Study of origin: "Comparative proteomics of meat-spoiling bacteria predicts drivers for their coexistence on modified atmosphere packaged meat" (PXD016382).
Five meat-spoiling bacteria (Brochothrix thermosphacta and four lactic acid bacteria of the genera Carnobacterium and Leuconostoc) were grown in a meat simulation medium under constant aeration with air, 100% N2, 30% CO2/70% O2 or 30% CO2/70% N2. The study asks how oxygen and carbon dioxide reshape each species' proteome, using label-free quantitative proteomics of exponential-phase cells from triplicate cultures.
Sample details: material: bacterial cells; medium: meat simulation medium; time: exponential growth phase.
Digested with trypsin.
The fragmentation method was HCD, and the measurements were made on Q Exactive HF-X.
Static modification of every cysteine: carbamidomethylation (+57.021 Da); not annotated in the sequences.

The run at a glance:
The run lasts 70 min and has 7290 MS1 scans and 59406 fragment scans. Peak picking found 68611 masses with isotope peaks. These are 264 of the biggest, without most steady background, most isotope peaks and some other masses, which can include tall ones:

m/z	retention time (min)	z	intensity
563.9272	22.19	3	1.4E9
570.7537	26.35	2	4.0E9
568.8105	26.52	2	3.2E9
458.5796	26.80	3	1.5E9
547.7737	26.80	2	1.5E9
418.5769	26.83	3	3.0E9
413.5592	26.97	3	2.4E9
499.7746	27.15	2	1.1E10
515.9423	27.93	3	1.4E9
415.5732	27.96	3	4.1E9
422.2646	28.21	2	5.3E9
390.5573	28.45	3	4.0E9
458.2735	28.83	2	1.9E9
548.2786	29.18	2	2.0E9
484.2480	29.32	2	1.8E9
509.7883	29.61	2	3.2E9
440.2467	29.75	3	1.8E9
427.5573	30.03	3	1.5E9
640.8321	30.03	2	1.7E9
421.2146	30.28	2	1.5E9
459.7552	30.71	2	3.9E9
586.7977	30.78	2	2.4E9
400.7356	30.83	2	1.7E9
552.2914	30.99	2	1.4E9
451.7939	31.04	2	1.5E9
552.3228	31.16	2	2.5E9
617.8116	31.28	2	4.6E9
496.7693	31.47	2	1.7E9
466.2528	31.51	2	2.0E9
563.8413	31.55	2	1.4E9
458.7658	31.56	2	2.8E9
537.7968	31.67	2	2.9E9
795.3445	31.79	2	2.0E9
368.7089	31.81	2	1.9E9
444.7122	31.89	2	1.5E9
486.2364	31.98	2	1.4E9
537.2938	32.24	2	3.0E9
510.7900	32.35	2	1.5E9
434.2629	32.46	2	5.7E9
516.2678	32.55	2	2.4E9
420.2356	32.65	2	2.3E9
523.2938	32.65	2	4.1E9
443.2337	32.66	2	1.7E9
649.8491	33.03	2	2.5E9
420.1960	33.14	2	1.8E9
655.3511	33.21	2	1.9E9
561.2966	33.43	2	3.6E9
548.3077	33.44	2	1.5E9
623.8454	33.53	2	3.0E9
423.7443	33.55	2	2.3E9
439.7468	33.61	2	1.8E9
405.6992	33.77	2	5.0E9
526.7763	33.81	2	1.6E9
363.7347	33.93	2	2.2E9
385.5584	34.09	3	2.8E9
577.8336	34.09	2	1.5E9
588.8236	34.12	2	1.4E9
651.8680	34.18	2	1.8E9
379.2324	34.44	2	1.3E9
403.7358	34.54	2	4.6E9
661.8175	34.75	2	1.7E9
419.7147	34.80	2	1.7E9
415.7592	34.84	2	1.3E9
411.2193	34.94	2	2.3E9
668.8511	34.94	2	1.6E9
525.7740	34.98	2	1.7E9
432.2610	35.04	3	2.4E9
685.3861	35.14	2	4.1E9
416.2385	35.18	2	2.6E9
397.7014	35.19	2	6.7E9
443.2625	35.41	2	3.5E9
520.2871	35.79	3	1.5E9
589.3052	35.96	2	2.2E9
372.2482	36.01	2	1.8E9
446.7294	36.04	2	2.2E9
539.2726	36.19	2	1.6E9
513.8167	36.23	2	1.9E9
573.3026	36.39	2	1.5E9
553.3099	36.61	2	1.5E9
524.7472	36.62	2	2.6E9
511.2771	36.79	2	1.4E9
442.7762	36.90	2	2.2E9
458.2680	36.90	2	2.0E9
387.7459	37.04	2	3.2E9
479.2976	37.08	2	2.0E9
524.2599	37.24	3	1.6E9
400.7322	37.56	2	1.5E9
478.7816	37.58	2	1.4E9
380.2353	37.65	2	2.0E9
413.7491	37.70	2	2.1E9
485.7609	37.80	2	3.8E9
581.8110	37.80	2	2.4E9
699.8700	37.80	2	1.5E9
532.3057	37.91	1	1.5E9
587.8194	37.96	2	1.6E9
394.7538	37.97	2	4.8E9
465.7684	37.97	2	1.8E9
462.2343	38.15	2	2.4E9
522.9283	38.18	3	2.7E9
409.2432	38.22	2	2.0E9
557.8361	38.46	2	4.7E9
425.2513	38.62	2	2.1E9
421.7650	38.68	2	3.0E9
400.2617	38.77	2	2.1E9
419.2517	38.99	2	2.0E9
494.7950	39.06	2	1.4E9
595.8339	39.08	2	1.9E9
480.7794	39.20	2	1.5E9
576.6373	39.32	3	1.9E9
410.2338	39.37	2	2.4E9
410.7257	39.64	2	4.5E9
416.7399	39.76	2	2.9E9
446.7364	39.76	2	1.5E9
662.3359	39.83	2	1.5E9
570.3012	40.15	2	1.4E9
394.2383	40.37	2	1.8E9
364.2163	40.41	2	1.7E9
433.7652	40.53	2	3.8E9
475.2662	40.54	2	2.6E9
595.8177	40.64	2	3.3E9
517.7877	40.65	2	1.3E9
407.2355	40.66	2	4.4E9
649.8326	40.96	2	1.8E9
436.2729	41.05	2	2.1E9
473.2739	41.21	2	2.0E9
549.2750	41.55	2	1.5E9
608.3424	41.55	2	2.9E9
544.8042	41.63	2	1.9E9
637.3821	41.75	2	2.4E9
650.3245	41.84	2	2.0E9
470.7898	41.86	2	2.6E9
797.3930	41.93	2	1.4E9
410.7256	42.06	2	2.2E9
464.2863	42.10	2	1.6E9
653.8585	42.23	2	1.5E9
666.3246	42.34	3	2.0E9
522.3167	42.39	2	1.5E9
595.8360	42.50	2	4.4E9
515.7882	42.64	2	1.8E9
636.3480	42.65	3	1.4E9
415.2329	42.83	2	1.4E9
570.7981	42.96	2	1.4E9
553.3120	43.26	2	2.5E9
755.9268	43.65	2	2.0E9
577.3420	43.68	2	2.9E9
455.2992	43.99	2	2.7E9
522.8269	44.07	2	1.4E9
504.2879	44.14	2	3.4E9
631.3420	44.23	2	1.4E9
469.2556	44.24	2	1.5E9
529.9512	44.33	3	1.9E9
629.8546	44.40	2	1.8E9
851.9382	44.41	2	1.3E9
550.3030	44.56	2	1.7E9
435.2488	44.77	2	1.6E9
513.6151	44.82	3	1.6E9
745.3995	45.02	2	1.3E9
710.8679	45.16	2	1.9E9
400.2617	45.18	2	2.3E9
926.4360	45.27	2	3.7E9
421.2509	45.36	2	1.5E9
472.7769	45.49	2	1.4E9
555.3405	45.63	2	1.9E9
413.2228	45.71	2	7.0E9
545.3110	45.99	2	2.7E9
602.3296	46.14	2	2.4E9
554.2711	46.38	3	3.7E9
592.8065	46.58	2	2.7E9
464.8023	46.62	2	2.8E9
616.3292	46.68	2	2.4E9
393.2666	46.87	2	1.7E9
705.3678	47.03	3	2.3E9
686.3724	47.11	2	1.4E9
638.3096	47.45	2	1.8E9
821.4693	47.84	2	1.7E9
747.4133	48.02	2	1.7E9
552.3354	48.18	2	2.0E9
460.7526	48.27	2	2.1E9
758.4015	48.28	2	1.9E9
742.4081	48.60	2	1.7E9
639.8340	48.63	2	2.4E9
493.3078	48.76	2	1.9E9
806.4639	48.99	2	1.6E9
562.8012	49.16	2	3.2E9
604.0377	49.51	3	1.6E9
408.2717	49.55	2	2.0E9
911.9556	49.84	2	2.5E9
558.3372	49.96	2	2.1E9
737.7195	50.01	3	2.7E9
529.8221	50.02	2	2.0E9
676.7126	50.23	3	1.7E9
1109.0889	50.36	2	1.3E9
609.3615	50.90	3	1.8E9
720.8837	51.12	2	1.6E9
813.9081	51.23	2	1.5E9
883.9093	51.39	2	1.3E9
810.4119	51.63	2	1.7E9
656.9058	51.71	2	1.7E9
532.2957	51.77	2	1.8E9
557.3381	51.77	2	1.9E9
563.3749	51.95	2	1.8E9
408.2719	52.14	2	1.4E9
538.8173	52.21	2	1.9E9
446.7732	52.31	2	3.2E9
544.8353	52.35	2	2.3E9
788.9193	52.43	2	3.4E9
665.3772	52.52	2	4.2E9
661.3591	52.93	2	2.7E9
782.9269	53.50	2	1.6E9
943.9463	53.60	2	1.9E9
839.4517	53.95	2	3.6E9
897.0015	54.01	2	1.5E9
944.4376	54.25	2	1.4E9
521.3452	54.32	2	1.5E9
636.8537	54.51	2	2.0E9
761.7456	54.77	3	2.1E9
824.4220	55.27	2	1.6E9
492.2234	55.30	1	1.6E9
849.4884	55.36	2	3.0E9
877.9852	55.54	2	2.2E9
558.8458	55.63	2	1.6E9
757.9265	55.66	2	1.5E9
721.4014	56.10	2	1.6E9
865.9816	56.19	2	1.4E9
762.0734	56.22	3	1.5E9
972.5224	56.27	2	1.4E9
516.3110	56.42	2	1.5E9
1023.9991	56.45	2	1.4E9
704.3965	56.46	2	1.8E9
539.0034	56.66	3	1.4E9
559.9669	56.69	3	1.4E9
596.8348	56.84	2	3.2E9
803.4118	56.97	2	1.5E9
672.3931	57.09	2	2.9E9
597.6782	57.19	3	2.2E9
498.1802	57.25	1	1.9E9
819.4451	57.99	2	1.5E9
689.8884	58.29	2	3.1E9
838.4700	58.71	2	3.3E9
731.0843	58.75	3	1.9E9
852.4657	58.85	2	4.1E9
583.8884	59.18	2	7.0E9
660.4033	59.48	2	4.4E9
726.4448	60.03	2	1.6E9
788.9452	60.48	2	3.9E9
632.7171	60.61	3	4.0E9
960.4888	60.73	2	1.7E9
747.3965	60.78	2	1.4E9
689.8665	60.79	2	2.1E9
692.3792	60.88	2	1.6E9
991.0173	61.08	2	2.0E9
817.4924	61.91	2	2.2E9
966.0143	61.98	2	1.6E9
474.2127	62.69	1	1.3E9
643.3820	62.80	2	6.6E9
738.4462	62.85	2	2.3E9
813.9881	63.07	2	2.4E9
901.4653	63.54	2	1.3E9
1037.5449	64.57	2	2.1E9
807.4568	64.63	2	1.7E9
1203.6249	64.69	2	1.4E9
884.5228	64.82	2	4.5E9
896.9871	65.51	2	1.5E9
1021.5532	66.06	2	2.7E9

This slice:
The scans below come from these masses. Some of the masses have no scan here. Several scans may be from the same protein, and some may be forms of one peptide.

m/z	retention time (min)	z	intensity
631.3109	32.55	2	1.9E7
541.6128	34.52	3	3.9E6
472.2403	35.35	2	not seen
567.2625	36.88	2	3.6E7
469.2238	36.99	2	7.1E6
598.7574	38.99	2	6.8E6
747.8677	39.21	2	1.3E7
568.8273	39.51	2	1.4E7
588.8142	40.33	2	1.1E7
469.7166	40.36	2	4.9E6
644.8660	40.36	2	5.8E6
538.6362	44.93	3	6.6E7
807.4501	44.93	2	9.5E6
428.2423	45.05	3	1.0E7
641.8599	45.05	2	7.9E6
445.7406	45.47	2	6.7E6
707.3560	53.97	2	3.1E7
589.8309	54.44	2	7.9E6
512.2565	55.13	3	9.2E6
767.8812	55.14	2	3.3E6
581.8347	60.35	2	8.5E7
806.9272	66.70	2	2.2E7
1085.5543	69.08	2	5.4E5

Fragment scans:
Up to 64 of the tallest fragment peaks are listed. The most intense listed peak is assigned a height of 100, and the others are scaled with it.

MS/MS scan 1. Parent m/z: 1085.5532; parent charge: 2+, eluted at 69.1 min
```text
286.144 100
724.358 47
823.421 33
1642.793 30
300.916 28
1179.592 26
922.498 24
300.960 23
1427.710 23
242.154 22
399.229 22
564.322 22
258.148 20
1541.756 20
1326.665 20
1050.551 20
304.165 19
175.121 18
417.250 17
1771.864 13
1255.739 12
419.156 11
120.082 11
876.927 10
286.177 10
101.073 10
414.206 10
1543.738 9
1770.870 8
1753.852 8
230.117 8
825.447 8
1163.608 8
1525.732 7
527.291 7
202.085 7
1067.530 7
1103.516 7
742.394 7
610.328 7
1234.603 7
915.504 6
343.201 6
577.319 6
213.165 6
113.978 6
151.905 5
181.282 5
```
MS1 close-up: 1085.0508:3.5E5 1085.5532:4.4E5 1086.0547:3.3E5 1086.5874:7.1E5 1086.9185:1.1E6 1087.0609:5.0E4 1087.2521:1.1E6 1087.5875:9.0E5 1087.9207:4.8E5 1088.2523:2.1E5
Assigned peaks:
  175.121 y1+
  304.165 y2+
  417.250 y3+
  564.322 y4+
  724.358 y5+
  823.421 y6+
  922.498 y7+
  1050.551 y8+
  1179.592 y9+
  1326.665 y10+
  1427.710 y11+
  1541.756 y12+
  1642.793 y13+
  1770.870 y14+
  286.144 b3+
  399.229 b4+
  527.291 b5+
  742.394 b7+
  1753.852 y14-NH3+
  876.927 y14-H2O++
  610.328 b6-H2O+
  258.148 a3+
  230.117 internal-QT
  242.154 internal-IQ
  343.201 internal-IQT
  101.073 immonium Q
  120.082 immonium F
  1771.864 y14+ isotope
Interpretation: DGIIQTNTFEQVVCFIER picked at isotope +1 (prob. 99%)
From: Uncharacterized protein (CNY62_02905, A0A291BW23)

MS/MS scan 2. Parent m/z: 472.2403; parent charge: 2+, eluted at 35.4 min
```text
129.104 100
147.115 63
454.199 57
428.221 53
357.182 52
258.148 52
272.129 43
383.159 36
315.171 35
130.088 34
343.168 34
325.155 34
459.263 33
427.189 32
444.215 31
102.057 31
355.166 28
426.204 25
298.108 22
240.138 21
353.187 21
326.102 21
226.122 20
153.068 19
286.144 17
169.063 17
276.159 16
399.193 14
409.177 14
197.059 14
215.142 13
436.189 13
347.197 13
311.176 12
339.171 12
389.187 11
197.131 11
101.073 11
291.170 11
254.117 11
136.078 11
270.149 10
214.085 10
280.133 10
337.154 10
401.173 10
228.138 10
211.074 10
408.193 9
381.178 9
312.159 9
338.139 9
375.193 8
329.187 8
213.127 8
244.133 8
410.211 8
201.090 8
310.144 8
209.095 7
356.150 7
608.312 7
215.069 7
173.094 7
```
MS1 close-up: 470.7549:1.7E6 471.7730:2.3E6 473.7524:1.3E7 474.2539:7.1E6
Assigned peaks: none made
Interpretation: none found

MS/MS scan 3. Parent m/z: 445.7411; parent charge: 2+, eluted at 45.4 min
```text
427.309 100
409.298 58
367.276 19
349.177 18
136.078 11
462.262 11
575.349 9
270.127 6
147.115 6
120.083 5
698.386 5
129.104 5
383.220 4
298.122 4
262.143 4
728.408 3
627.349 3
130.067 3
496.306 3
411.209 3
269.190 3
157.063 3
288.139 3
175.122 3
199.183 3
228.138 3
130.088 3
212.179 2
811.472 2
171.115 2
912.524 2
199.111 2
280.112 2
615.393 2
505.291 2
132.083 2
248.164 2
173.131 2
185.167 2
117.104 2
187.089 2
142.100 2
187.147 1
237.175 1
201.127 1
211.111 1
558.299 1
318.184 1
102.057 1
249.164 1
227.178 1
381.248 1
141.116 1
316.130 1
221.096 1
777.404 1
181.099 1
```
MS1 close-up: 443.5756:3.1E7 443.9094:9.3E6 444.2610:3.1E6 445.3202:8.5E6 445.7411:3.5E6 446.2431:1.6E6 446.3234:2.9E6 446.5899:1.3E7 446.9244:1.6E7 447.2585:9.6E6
Assigned peaks:
  147.115 y1+
  262.143 y2+
  349.177 y3+
  462.262 y4+
  575.349 y5+
  316.130 b2+
  129.104 y1-H2O+
  130.088 y1-NH3+
  298.122 b2-H2O+
  411.209 b3-H2O+
  102.057 a1+
  288.139 a2+
Interpretation: EWLISDK (prob. 99%)
From: Uncharacterized protein (CNY62_02905, A0A291BW23)
Probably mixed in: VQTPTLAMIAHR/3 at m/z 446.59, with y1+ 175.122, b2+ 228.138, y3+ 383.220, y4+ 496.306, y5+ 627.349, y6+ 698.386, y7+ 811.472, y8+ 912.524

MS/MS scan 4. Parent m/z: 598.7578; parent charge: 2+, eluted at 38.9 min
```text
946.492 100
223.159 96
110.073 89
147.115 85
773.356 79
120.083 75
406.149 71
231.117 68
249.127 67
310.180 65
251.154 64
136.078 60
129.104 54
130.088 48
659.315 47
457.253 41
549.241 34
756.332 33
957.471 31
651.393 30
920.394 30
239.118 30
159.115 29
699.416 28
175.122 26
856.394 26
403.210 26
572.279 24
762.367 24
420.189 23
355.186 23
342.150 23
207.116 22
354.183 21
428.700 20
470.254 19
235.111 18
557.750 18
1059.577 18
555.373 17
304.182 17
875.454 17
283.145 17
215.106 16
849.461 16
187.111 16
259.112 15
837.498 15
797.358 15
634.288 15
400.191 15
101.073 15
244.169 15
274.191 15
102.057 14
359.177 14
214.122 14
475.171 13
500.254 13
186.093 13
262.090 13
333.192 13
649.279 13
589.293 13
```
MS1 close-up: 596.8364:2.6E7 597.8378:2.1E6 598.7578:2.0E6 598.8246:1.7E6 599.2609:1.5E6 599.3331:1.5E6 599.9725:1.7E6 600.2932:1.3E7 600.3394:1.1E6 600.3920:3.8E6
Assigned peaks:
  147.115 y1+
  310.180 y2+
  457.253 y3+
  572.279 y4+
  659.315 y5+
  773.356 y6+
  920.394 y7+
  129.104 y1-H2O+
  130.088 y1-NH3+
  756.332 y6-NH3+
  856.394 y7-CH4SO+
  259.112 b2-H2O+
  406.149 b3-H2O+
  102.057 a1+
  249.127 a2+
  120.083 immonium F
  136.078 immonium Y
Interpretation: EFM(+15.99)NSDFYK (prob. 99%)
From: Uncharacterized protein (CNY62_02905, A0A291BW23)

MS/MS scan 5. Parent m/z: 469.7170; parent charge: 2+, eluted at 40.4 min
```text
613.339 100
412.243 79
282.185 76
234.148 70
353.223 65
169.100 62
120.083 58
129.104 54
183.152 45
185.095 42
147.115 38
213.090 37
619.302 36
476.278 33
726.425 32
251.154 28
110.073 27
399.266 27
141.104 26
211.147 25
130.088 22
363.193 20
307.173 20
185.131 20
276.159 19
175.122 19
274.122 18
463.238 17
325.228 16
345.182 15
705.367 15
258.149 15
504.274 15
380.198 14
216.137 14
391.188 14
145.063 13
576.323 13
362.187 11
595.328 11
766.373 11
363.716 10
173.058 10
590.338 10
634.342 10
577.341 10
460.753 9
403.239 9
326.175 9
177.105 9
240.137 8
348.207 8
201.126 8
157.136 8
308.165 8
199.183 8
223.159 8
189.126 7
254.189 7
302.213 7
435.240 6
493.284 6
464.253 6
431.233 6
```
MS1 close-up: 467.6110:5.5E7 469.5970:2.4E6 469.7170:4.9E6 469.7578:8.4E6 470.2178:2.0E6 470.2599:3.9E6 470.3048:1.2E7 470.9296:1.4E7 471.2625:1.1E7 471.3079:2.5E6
Assigned peaks:
  147.115 y1+
  276.159 y2+
  391.188 y3+
  504.274 y4+
  619.302 y5+
  766.373 y6+
  173.058 b2+
  129.104 y1-H2O+
  130.088 y1-NH3+
  258.149 y2-H2O+
  145.063 a2+
  120.083 immonium F
Interpretation: N(+0.98)GFDIDEK (prob. 98%)
From: Uncharacterized protein (CNY62_02905, A0A291BW23)

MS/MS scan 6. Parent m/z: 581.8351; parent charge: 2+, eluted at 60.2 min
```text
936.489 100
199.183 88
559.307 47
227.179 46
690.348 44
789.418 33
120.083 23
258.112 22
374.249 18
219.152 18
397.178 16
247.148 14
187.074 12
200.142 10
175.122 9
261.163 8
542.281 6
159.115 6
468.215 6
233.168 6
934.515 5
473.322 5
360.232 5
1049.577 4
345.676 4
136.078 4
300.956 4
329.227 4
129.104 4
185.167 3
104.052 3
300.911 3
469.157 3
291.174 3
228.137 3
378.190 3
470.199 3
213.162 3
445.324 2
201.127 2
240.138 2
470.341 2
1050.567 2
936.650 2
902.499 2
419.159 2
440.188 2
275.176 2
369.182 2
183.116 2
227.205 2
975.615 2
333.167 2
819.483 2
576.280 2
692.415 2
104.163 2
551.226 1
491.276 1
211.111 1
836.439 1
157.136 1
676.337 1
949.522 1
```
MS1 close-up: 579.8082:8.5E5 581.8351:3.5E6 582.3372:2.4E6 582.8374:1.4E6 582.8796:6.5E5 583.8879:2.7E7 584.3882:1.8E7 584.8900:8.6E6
Assigned peaks:
  175.122 y1+
  559.307 y4+
  690.348 y5+
  345.676 y5++
  789.418 y6+
  936.489 y7+
  1049.577 y8+
  227.179 b2+
  374.249 b3+
  473.322 b4+
  542.281 y4-NH3+
  199.183 a2+
  445.324 a4+
  219.152 internal-FV-CO
  233.168 internal-IF-CO
  247.148 internal-FV
  261.163 internal-IF
  360.232 internal-IFV
  378.190 internal-FVM
  491.276 internal-IFVM
  120.083 immonium F
Interpretation: IIFVMPTWR (prob. 99%)
From: Uncharacterized protein (CNY62_02905, A0A291BW23)

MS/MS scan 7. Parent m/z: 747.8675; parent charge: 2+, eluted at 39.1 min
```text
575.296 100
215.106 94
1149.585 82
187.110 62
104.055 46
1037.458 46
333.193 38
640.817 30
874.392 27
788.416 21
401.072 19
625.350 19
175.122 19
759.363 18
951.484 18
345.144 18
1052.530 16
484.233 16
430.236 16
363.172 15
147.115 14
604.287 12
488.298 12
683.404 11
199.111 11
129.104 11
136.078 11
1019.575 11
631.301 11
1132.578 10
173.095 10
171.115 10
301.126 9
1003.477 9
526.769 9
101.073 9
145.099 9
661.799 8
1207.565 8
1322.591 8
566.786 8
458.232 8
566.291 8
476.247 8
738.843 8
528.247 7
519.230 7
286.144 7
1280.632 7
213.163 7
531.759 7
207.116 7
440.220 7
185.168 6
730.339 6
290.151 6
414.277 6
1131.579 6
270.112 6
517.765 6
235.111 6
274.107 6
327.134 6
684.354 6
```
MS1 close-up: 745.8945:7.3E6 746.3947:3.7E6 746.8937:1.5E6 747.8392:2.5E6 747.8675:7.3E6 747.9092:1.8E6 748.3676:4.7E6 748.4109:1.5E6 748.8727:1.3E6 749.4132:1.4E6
Assigned peaks:
  147.115 y1+
  625.350 y5+
  788.416 y6+
  951.484 y7+
  476.247 y7++
  1052.530 y8+
  526.769 y8++
  1149.585 y9+
  575.296 y9++
  1280.632 y10+
  640.817 y10++
  215.106 b2+
  129.104 y1-H2O+
  517.765 y8-H2O++
  1131.579 y9-H2O+
  566.291 y9-H2O++
  566.786 y9-NH3++
  187.110 a2+
  171.115 internal-PT-CO
  199.111 internal-PT
  104.055 immonium M
  136.078 immonium Y
Interpretation: DVMPTYYHNNLK (prob. 99%)
From: Uncharacterized protein (CNY62_02905, A0A291BW23)
Probably mixed in: ATDGLYDQFGHDR/2 at m/z 747.85, with b2+ 173.095, y1+ 175.122, y2+ 290.151, b4+ 345.144, b5+ 458.232, y4+ 484.233, y5+ 631.301, y6+ 759.363, y7+ 874.392, y8+ 1037.458, y10+ 1207.565, y11+ 1322.591

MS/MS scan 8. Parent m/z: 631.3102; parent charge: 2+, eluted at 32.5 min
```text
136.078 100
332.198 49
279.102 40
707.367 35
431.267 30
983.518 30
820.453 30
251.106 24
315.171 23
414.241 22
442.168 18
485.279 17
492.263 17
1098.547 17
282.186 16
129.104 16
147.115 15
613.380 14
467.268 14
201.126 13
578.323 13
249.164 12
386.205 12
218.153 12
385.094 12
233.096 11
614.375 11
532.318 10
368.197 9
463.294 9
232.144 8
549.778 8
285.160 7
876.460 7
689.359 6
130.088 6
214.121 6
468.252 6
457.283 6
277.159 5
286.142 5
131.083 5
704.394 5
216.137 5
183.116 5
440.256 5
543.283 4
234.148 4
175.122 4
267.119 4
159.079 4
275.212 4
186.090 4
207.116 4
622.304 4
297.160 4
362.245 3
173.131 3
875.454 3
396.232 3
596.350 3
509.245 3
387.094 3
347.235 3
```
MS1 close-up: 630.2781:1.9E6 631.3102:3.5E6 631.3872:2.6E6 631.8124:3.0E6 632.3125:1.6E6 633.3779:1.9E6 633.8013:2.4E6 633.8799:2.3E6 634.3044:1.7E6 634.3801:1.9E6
Assigned peaks:
  147.115 y1+
  275.212 y2+
  362.245 y3+
  463.294 y4+
  578.323 y5+
  707.367 y6+
  820.453 y7+
  983.518 y8+
  492.263 y8++
  1098.547 y9+
  549.778 y9++
  279.102 b2+
  442.168 b3+
  129.104 y1-H2O+
  130.088 y1-NH3+
  689.359 y6-H2O+
  251.106 a2+
  622.304 parent-H2O++
  216.137 internal-SK
  249.164 internal-YL-CO
  277.159 internal-YL
  136.078 immonium Y
Interpretation: YDYLEDTSKK (prob. 99%)
From: Uncharacterized protein (CNY62_02905, A0A291BW23)

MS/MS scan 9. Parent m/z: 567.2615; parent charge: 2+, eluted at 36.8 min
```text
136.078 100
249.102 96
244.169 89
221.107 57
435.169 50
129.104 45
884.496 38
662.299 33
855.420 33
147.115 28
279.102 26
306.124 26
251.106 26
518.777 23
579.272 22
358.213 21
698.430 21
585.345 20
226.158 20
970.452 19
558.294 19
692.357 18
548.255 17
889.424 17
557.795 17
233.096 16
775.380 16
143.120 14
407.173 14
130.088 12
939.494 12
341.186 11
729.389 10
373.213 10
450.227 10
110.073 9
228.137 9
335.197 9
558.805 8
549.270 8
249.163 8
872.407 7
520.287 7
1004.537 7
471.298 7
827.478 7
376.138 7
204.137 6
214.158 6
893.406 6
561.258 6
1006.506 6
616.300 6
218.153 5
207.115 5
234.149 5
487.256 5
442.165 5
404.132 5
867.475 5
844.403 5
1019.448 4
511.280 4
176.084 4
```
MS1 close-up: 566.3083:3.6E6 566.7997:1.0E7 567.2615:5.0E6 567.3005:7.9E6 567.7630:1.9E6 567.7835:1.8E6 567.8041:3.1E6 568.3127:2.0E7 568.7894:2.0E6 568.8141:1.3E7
Relative to scan 8, the neutral mass is about 128.10 Da lighter. Shared peaks include that scan's b2+, b3+ and y1+. Moved by the same mass: that scan's y3+ to 234.149 (y2+ here), y4+ to 335.197 (y3+ here), y5+ to 450.227 (y4+ here), y6+ to 579.272 (y5+ here), y7+ to 692.357 (y6+ here).
Assigned peaks:
  147.115 y1+
  234.149 y2+
  335.197 y3+
  450.227 y4+
  579.272 y5+
  692.357 y6+
  855.420 y7+
  970.452 y8+
  279.102 b2+
  442.165 b3+
  129.104 y1-H2O+
  130.088 y1-NH3+
  561.258 y5-H2O+
  251.106 a2+
  136.078 immonium Y
Interpretation: YDYLEDTSK (prob. 99%)
From: Uncharacterized protein (CNY62_02905, A0A291BW23)

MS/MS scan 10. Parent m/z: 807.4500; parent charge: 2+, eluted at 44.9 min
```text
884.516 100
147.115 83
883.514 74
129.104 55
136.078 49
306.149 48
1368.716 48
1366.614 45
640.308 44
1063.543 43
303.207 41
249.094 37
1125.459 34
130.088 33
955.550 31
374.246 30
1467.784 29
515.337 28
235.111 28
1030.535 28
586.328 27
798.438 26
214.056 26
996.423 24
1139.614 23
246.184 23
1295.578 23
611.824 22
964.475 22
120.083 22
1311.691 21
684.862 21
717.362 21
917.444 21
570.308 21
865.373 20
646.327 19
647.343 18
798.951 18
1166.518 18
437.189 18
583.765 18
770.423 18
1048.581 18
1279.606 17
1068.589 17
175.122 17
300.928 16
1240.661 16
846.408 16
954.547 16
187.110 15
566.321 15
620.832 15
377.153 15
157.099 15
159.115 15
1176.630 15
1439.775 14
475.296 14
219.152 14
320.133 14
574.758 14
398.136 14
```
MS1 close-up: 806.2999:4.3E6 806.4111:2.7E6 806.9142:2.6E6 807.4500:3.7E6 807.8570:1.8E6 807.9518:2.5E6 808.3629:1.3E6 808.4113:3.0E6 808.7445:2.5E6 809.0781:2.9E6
Assigned peaks:
  147.115 y1+
  246.184 y2+
  303.207 y3+
  374.246 y4+
  475.296 y5+
  1048.581 y10+
  566.321 b4+
  1139.614 b9+
  570.308 b9++
  1240.661 b10+
  620.832 b10++
  1311.691 b11+
  1368.716 b12+
  684.862 b12++
  1467.784 b13+
  129.104 y1-H2O+
  130.088 y1-NH3+
  611.824 b10-H2O++
  647.343 b11-H2O++
  219.152 a2+
  798.438 parent-H2O++
  120.083 immonium F
  136.078 immonium Y
Interpretation: FVYRPEYLATAGVK (prob. 90%)
From: Uncharacterized protein (CNY62_02905, A0A291BW23)
Probably mixed in: TM(+15.99)AGLEMTEEMAER/2 at m/z 807.86, with y1+ 175.122, b2+ 249.094, b3+ 320.133, b4+ 377.153, y8+ 996.423, y11+ 1295.578, y12+ 1366.614

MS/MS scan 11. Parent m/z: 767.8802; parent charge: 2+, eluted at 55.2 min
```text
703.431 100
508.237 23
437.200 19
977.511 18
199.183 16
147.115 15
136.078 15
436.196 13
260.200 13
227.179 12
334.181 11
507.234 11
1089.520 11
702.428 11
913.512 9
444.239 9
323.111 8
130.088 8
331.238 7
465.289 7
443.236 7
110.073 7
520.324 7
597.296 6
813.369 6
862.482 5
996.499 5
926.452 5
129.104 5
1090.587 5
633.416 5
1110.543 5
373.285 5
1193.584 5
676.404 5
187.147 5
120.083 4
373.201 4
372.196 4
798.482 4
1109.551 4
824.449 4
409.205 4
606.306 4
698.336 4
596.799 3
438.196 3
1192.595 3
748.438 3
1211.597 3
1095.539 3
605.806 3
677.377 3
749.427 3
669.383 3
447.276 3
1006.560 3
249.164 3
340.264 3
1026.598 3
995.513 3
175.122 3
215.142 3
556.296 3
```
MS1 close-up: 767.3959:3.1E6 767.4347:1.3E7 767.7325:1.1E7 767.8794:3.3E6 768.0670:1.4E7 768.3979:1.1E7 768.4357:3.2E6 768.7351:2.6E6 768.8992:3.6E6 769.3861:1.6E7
Assigned peaks:
  175.122 y1+
  556.296 y4+
  669.383 y5+
  1006.560 y8+
  110.073 immonium H
  120.083 immonium F
  136.078 immonium Y
Interpretation: YDSYSHLLAYFR (prob. 90%)
From: Uncharacterized protein (CNY62_02905, A0A291BW23)

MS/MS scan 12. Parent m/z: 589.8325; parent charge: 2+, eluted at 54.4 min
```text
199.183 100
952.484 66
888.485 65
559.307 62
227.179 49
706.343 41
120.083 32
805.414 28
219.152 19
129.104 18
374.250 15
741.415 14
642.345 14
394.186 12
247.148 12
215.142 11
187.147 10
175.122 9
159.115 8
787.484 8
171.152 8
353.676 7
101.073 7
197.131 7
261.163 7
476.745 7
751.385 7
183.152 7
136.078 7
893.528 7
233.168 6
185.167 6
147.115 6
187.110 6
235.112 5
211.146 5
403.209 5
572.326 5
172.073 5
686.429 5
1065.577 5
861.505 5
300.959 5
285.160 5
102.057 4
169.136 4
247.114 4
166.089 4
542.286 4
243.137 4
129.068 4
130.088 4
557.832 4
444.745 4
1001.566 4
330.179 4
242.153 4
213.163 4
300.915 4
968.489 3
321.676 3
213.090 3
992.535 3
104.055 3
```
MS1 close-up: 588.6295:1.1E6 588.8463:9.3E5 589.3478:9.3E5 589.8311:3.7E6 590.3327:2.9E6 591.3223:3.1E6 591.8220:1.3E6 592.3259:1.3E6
Against scan 6, the neutral mass is about 15.99 Da heavier. Recurring here: scan 6's b2+, b3+, y1+ and y4+. Moved by the same mass, divided by the ion's charge: that scan's y5+ to 706.343, y5++ to 353.676, y6+ to 805.414, y7+ to 952.484, y8+ to 1065.577.
Assigned peaks:
  175.122 y1+
  559.307 y4+
  706.343 y5+
  353.676 y5++
  805.414 y6+
  403.209 y6++
  952.484 y7+
  476.745 y7++
  1065.577 y8+
  227.179 b2+
  374.250 b3+
  542.286 y4-NH3+
  642.345 y5-CH4SO+
  321.676 y5-CH4SO++
  741.415 y6-CH4SO+
  888.485 y7-CH4SO+
  444.745 y7-CH4SO++
  1001.566 y8-CH4SO+
  199.183 a2+
  557.832 parent-CH4SO++
  219.152 internal-FV-CO
  233.168 internal-IF-CO
  247.114 internal-VM(+15.99)
  247.148 internal-FV
  261.163 internal-IF
  394.186 internal-FVM(+15.99)
  104.055 immonium M
  120.083 immonium F
Interpretation: IIFVM(+15.99)PTWR (prob. 99%)
From: Uncharacterized protein (CNY62_02905, A0A291BW23)

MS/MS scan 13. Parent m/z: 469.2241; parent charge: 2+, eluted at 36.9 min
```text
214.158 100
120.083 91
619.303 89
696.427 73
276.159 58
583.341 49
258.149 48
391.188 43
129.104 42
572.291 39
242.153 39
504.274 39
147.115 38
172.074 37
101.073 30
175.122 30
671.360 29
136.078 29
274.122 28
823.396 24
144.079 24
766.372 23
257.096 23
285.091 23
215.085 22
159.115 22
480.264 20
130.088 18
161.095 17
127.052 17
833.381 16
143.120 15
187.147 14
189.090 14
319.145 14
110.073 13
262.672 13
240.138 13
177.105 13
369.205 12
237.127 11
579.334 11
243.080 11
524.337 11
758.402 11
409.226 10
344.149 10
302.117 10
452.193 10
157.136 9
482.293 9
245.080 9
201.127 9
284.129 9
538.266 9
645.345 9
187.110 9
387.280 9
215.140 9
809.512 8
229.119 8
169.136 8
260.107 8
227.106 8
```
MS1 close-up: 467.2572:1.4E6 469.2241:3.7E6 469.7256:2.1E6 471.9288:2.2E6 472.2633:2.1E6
Against scan 5, this peptide measures about 0.99 Da lighter. Recurring here: that scan's y1+, y2+, y3+, y4+, y5+ and y6+. Moved by the same mass: that scan's b2+ to 172.074.
Assigned peaks:
  147.115 y1+
  276.159 y2+
  391.188 y3+
  504.274 y4+
  619.303 y5+
  766.372 y6+
  823.396 y7+
  172.074 b2+
  319.145 b3+
  129.104 y1-H2O+
  130.088 y1-NH3+
  258.149 y2-H2O+
  302.117 b3-NH3+
  144.079 a2+
  344.149 internal-DID
  120.083 immonium F
Interpretation: NGFDIDEK (prob. 99%)
From: Uncharacterized protein (CNY62_02905, A0A291BW23)

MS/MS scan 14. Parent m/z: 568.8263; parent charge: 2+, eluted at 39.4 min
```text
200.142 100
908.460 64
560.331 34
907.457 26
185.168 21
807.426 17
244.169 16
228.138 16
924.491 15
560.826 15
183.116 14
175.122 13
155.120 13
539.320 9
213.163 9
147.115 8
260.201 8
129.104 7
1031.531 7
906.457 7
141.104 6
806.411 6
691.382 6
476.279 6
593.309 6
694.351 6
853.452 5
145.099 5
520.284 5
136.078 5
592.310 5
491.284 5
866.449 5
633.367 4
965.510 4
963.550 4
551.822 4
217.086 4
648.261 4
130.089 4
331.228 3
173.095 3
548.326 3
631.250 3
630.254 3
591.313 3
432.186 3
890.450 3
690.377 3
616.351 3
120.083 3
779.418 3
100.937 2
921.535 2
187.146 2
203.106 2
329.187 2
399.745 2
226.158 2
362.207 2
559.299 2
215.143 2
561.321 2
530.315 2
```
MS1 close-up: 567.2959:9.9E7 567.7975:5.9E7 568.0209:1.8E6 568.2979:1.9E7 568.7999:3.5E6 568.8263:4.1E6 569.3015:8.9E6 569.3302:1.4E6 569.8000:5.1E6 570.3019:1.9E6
Assigned peaks:
  147.115 y1+
  362.207 y3+
  520.284 y5+
  633.367 y6+
  853.452 y8+
  924.491 y9+
  213.163 b2+
  129.104 y1-H2O+
  130.089 y1-NH3+
  907.457 y9-NH3+
  185.168 a2+
  136.078 immonium Y
Interpretation: VIAGYLSANTK (prob. 99%)
From: DUF2140 domain-containing protein (CNY62_10925, A0A291KI10)
Probably mixed in: NITDVDSEIK/2 at m/z 567.30, with b2+ 228.138, y2+ 260.201, b3+ 329.187, y4+ 476.279, y6+ 690.377, y8+ 906.457

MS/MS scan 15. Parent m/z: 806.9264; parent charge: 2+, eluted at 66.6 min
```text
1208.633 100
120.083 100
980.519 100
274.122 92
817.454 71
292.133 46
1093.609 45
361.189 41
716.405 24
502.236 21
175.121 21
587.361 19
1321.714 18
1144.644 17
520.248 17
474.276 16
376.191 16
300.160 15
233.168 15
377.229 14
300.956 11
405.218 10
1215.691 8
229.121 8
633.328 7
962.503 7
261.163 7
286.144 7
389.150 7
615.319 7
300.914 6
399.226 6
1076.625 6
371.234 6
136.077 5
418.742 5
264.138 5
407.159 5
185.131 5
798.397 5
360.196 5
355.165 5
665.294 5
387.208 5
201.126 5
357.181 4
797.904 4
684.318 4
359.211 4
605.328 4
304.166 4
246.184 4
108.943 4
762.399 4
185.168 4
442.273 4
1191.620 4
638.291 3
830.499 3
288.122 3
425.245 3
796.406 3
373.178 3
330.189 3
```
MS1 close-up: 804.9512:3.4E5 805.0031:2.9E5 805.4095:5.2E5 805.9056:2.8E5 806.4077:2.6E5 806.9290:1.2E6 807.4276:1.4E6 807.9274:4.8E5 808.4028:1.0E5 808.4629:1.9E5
Assigned peaks:
  175.121 y1+
  304.166 y2+
  361.189 y3+
  474.276 y4+
  587.361 y5+
  716.405 y6+
  817.454 y7+
  980.519 y8+
  1093.609 y9+
  1208.633 y10+
  1321.714 y11+
  292.133 b3+
  405.218 b4+
  520.248 b5+
  633.328 b6+
  796.406 b7+
  962.503 y8-H2O+
  274.122 b3-H2O+
  387.208 b4-H2O+
  502.236 b5-H2O+
  615.319 b6-H2O+
  264.138 a3+
  201.126 internal-ID-CO
  229.121 internal-ID
  233.168 internal-FI-CO
  261.163 internal-FI
  300.160 internal-LGE
  376.191 internal-FID
  120.083 immonium F
  136.077 immonium Y
Interpretation: GSFIDLYTELLGER (prob. 99%)
From: Uncharacterized protein (CNY62_02905, A0A291BW23)

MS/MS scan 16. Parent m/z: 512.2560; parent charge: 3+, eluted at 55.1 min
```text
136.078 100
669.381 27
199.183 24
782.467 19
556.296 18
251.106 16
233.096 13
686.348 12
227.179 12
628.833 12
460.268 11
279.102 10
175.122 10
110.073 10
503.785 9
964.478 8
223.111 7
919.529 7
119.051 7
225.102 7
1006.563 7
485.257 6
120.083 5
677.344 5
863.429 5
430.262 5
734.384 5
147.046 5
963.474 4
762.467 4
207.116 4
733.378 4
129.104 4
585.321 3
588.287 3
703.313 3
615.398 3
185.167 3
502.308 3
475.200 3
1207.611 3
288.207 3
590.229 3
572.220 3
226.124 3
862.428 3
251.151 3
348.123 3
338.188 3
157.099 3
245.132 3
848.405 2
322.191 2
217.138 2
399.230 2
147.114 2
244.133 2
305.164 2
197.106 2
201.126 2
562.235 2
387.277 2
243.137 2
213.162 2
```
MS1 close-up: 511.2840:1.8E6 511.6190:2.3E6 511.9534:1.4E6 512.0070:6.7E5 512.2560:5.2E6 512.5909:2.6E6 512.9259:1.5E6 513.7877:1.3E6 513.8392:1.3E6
Same neutral mass as scan 11, at another charge and at about the same time. Shared peaks include scan 11's y1+, y4+, y5+ and y8+.
Assigned peaks:
  175.122 y1+
  322.191 y2+
  485.257 y3+
  556.296 y4+
  669.381 y5+
  782.467 y6+
  919.529 y7+
  460.268 y7++
  1006.563 y8+
  503.785 y8++
  585.321 y9++
  628.833 y10++
  686.348 y11++
  279.102 b2+
  305.164 y2-NH3+
  677.344 y11-H2O++
  348.123 b3-H2O+
  251.106 a2+
  197.106 internal-SH-CO
  199.183 internal-LL-CO
  225.102 internal-SH
  227.179 internal-LL
  338.188 internal-SHL
  475.200 internal-SYSH
  110.073 immonium H
  120.083 immonium F
  136.078 immonium Y
Interpretation: YDSYSHLLAYFR (prob. 99%)
From: Uncharacterized protein (CNY62_02905, A0A291BW23)

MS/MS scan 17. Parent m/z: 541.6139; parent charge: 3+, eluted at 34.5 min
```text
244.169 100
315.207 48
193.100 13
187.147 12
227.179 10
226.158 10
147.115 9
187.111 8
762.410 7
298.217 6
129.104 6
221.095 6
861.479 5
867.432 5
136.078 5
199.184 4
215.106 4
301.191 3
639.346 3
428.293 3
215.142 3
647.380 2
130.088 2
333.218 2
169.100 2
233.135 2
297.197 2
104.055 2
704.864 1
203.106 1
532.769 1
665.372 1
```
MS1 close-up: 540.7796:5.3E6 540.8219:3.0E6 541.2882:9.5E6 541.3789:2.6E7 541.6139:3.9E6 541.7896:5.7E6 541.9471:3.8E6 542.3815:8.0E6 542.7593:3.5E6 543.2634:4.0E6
Compared with scan 7, this peptide measures about 128.10 Da heavier. Shared peaks include scan 7's b2+ and y1+. Moved by the same mass, divided by the ion's charge: that scan's y9++ to 639.346 (y10++ here), y10++ to 704.864 (y11++ here).
Assigned peaks:
  147.115 y1+
  639.346 y10++
  704.864 y11++
  215.106 b2+
  130.088 y1-NH3+
  187.111 a2+
  104.055 immonium M
  136.078 immonium Y
Interpretation: DVMPTYYHNNLKK (prob. 90%)
From: Uncharacterized protein (CNY62_02905, A0A291BW23)

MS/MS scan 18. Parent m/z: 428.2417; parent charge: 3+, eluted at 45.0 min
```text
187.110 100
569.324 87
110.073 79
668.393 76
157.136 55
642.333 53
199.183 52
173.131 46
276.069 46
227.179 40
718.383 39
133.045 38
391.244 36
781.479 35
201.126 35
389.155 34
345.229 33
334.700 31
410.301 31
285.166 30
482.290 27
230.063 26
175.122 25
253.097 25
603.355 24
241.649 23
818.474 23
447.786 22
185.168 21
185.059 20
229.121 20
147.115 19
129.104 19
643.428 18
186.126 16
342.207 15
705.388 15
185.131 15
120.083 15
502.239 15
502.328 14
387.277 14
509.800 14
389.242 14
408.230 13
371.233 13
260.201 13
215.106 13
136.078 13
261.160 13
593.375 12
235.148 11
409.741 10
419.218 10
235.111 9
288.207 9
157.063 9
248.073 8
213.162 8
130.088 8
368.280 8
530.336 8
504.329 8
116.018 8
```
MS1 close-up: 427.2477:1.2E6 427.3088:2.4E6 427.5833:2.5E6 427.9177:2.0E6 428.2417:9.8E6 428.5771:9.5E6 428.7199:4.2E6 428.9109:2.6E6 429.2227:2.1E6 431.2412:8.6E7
Assigned peaks:
  175.122 y1+
  288.207 y2+
  345.229 y3+
  482.290 y4+
  241.649 y4++
  569.324 y5+
  285.166 y5++
  668.393 y6+
  334.700 y6++
  781.479 y7+
  391.244 y7++
  447.786 y8++
  504.329 y9++
  276.069 b2+
  389.155 b3+
  502.239 b4+
  133.045 a1+
  248.073 a2+
  185.168 internal-IV-CO
  187.110 internal-VS
  199.183 internal-LL-CO
  201.126 internal-DL-CO
  213.162 internal-IV
  227.179 internal-LL
  229.121 internal-DL
  342.207 internal-DLL
  110.073 immonium H
Interpretation: CDLLIVSHGIR (prob. 99%)
From: Uncharacterized protein (CNY62_02905, A0A291BW23)

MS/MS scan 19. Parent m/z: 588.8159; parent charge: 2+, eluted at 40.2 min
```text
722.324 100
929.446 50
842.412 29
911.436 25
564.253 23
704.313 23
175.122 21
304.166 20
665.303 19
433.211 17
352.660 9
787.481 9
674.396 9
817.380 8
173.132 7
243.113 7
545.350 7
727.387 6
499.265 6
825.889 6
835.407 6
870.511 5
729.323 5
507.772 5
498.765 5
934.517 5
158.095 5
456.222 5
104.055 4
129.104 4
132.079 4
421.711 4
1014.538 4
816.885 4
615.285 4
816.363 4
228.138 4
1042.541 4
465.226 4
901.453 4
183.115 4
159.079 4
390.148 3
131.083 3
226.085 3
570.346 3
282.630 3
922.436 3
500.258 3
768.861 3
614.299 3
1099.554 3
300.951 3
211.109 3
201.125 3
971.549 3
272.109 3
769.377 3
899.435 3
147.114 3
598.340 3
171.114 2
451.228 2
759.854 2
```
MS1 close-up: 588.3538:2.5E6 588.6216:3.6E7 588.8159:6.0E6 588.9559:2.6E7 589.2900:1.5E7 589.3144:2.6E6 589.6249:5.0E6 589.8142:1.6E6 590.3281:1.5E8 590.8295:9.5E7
Assigned peaks:
  175.122 y1+
  545.350 y5+
  674.396 y6+
  787.481 y7+
  934.517 y8+
  243.113 b2+
  390.148 b3+
  158.095 y1-NH3+
  226.085 b2-NH3+
  104.055 immonium M
Interpretation: NQM(+15.99)LESGLIR (prob. 90%)
From: Uncharacterized protein (CNY62_02905, A0A291BW23)
Probably mixed in: LNDRVEDSIGTMEER/3 at m/z 588.62, with b2+ 228.138, y2+ 304.166, y3+ 433.211, y4+ 564.253, b5+ 598.340, y5+ 665.303, y6+ 722.324, b6+ 727.387, y7+ 835.407, b7+ 842.412, b8+ 929.446, b10+ 1099.554

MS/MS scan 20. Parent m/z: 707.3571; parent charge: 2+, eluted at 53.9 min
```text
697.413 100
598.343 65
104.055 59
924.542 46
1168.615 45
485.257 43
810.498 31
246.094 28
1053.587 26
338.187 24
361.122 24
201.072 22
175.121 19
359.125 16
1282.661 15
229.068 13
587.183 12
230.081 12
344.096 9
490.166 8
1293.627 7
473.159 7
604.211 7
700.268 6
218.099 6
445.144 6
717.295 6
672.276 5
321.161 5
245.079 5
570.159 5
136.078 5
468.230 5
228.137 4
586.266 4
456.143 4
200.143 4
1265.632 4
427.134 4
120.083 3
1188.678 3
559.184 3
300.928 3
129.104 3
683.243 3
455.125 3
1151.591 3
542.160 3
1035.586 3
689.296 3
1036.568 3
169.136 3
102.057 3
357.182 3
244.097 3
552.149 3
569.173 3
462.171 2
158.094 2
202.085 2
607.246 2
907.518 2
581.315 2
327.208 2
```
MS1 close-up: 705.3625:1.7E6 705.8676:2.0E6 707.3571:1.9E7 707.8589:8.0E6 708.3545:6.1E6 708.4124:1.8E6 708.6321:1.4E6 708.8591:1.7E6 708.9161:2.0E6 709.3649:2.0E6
Assigned peaks:
  175.121 y1+
  338.187 y2+
  485.257 y3+
  598.343 y4+
  697.413 y5+
  810.498 y6+
  924.542 y7+
  1053.587 y8+
  1168.615 y9+
  1282.661 y10+
  246.094 b2+
  361.122 b3+
  490.166 b4+
  604.211 b5+
  717.295 b6+
  158.094 y1-NH3+
  321.161 y2-NH3+
  468.230 y3-NH3+
  581.315 y4-NH3+
  907.518 y7-NH3+
  1036.568 y8-NH3+
  1151.591 y9-NH3+
  1265.632 y10-NH3+
  229.068 b2-NH3+
  344.096 b3-NH3+
  587.183 b5-NH3+
  700.268 b6-NH3+
  218.099 a2+
  462.171 a4+
  200.143 internal-NI-CO
  202.085 internal-ND-CO
  228.137 internal-NI
  230.081 internal-ND
  244.097 internal-EN
  245.079 internal-DE
  327.208 internal-NIV
  357.182 internal-ENI
  359.125 internal-NDE
  102.057 immonium E
  104.055 immonium M
  120.083 immonium F
  136.078 immonium Y
Interpretation: MNDENIVLFYR (prob. 99%)
From: Uncharacterized protein (CNY62_02905, A0A291BW23)

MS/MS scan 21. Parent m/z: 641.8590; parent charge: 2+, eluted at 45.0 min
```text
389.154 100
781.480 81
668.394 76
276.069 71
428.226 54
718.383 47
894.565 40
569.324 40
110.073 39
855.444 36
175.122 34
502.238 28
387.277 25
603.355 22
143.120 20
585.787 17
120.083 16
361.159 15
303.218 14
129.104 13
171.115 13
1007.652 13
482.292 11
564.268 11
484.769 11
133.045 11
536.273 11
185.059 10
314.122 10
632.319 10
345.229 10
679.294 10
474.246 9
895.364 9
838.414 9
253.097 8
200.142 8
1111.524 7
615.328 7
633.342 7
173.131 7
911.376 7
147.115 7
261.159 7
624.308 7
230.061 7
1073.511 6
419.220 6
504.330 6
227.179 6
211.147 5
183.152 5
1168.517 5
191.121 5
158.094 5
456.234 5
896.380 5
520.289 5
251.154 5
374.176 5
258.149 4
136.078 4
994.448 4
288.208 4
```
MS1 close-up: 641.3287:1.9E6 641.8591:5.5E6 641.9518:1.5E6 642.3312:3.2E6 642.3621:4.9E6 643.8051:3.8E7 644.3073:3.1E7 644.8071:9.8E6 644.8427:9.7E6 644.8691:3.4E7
Same neutral mass as scan 18, in a different charge state and at about the same time. Shared peaks include scan 18's y1+, y2+, y3+, y4+, y5+, y6+, y7+ and y9++.
Assigned peaks:
  175.122 y1+
  288.208 y2+
  345.229 y3+
  482.292 y4+
  569.324 y5+
  668.394 y6+
  781.480 y7+
  894.565 y8+
  1007.652 y9+
  504.330 y9++
  276.069 b2+
  389.154 b3+
  502.238 b4+
  615.328 b5+
  158.094 y1-NH3+
  133.045 a1+
  361.159 a3+
  474.246 a4+
  633.342 parent-NH3++
  143.120 internal-GI-CO
  171.115 internal-GI
  227.179 internal-LL
  110.073 immonium H
Interpretation: CDLLIVSHGIR (prob. 99%)
From: Uncharacterized protein (CNY62_02905, A0A291BW23)

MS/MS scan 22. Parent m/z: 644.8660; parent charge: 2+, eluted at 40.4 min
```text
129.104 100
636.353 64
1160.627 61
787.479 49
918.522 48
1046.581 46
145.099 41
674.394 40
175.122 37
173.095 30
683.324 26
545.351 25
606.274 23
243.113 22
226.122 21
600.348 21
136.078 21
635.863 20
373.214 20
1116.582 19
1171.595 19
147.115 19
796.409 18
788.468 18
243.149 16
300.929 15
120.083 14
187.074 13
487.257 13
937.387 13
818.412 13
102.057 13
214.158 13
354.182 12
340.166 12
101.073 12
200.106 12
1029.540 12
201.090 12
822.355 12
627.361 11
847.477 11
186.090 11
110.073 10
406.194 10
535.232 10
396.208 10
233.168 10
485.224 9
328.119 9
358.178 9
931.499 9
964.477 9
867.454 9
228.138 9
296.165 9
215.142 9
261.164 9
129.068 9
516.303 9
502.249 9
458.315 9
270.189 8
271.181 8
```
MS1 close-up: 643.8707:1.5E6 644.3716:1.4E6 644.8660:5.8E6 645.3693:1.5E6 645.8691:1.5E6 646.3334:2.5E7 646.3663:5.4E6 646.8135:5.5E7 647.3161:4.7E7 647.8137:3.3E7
Against scan 19, the neutral mass is about 112.10 Da heavier. Shared peaks include scan 19's y1+, y5+, y6+ and y7+. Moved by the same mass: that scan's b3+ to 502.249 (b4+ here).
Assigned peaks:
  175.122 y1+
  458.315 y4+
  545.351 y5+
  674.394 y6+
  787.479 y7+
  918.522 y8+
  1046.581 y9+
  1160.627 y10+
  243.149 b2+
  502.249 b4+
  271.181 y2-NH3+
  226.122 b2-NH3+
  354.182 b3-NH3+
  485.224 b4-NH3+
  635.863 parent-H2O++
  636.353 parent-NH3++
  101.073 immonium Q
  102.057 immonium E
Interpretation: KNQMLESGLIR (prob. 99%)
From: Uncharacterized protein (CNY62_02905, A0A291BW23)

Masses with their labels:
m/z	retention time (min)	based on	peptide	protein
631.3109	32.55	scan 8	YDYLEDTSKK	Uncharacterized protein (A0A291BW23)
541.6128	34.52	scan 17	DVMPTYYHNNLKK	Uncharacterized protein (A0A291BW23)
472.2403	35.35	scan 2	unknown	-
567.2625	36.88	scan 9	YDYLEDTSK	Uncharacterized protein (A0A291BW23)
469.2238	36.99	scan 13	NGFDIDEK	Uncharacterized protein (A0A291BW23)
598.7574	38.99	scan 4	EFM(+15.99)NSDFYK	Uncharacterized protein (A0A291BW23)
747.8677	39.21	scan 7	DVMPTYYHNNLK	Uncharacterized protein (A0A291BW23)
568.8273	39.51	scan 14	VIAGYLSANTK	DUF2140 domain-containing protein (A0A291KI10)
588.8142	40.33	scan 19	NQM(+15.99)LESGLIR	Uncharacterized protein (A0A291BW23)
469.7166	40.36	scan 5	N(+0.98)GFDIDEK	Uncharacterized protein (A0A291BW23)
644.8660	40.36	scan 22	KNQMLESGLIR	Uncharacterized protein (A0A291BW23)
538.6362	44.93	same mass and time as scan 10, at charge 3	FVYRPEYLATAGVK	Uncharacterized protein (A0A291BW23)
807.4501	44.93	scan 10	FVYRPEYLATAGVK	Uncharacterized protein (A0A291BW23)
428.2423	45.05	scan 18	CDLLIVSHGIR	Uncharacterized protein (A0A291BW23)
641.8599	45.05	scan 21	CDLLIVSHGIR	Uncharacterized protein (A0A291BW23)
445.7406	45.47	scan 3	EWLISDK	Uncharacterized protein (A0A291BW23)
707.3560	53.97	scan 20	MNDENIVLFYR	Uncharacterized protein (A0A291BW23)
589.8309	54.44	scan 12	IIFVM(+15.99)PTWR	Uncharacterized protein (A0A291BW23)
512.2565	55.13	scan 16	YDSYSHLLAYFR	Uncharacterized protein (A0A291BW23)
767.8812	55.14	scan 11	YDSYSHLLAYFR	Uncharacterized protein (A0A291BW23)
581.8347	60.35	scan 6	IIFVMPTWR	Uncharacterized protein (A0A291BW23)
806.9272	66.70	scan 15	GSFIDLYTELLGER	Uncharacterized protein (A0A291BW23)
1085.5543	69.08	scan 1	DGIIQTNTFEQVVCFIER picked at isotope +1	Uncharacterized protein (A0A291BW23)

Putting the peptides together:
- Scans 1, 3, 4, 5, 6, 7, 8, 9, 10, 11, 12, 13, 15, 16, 17, 18, 19, 20, 21 and 22: 16 peptides of Uncharacterized protein (CNY62_02905, A0A291BW23). These scans cover residues 688-705, 732-742, 816-829, 837-872, 923-943, 948-963, 965-973, 1071-1084 and 1101-1108 of its 1141 residues.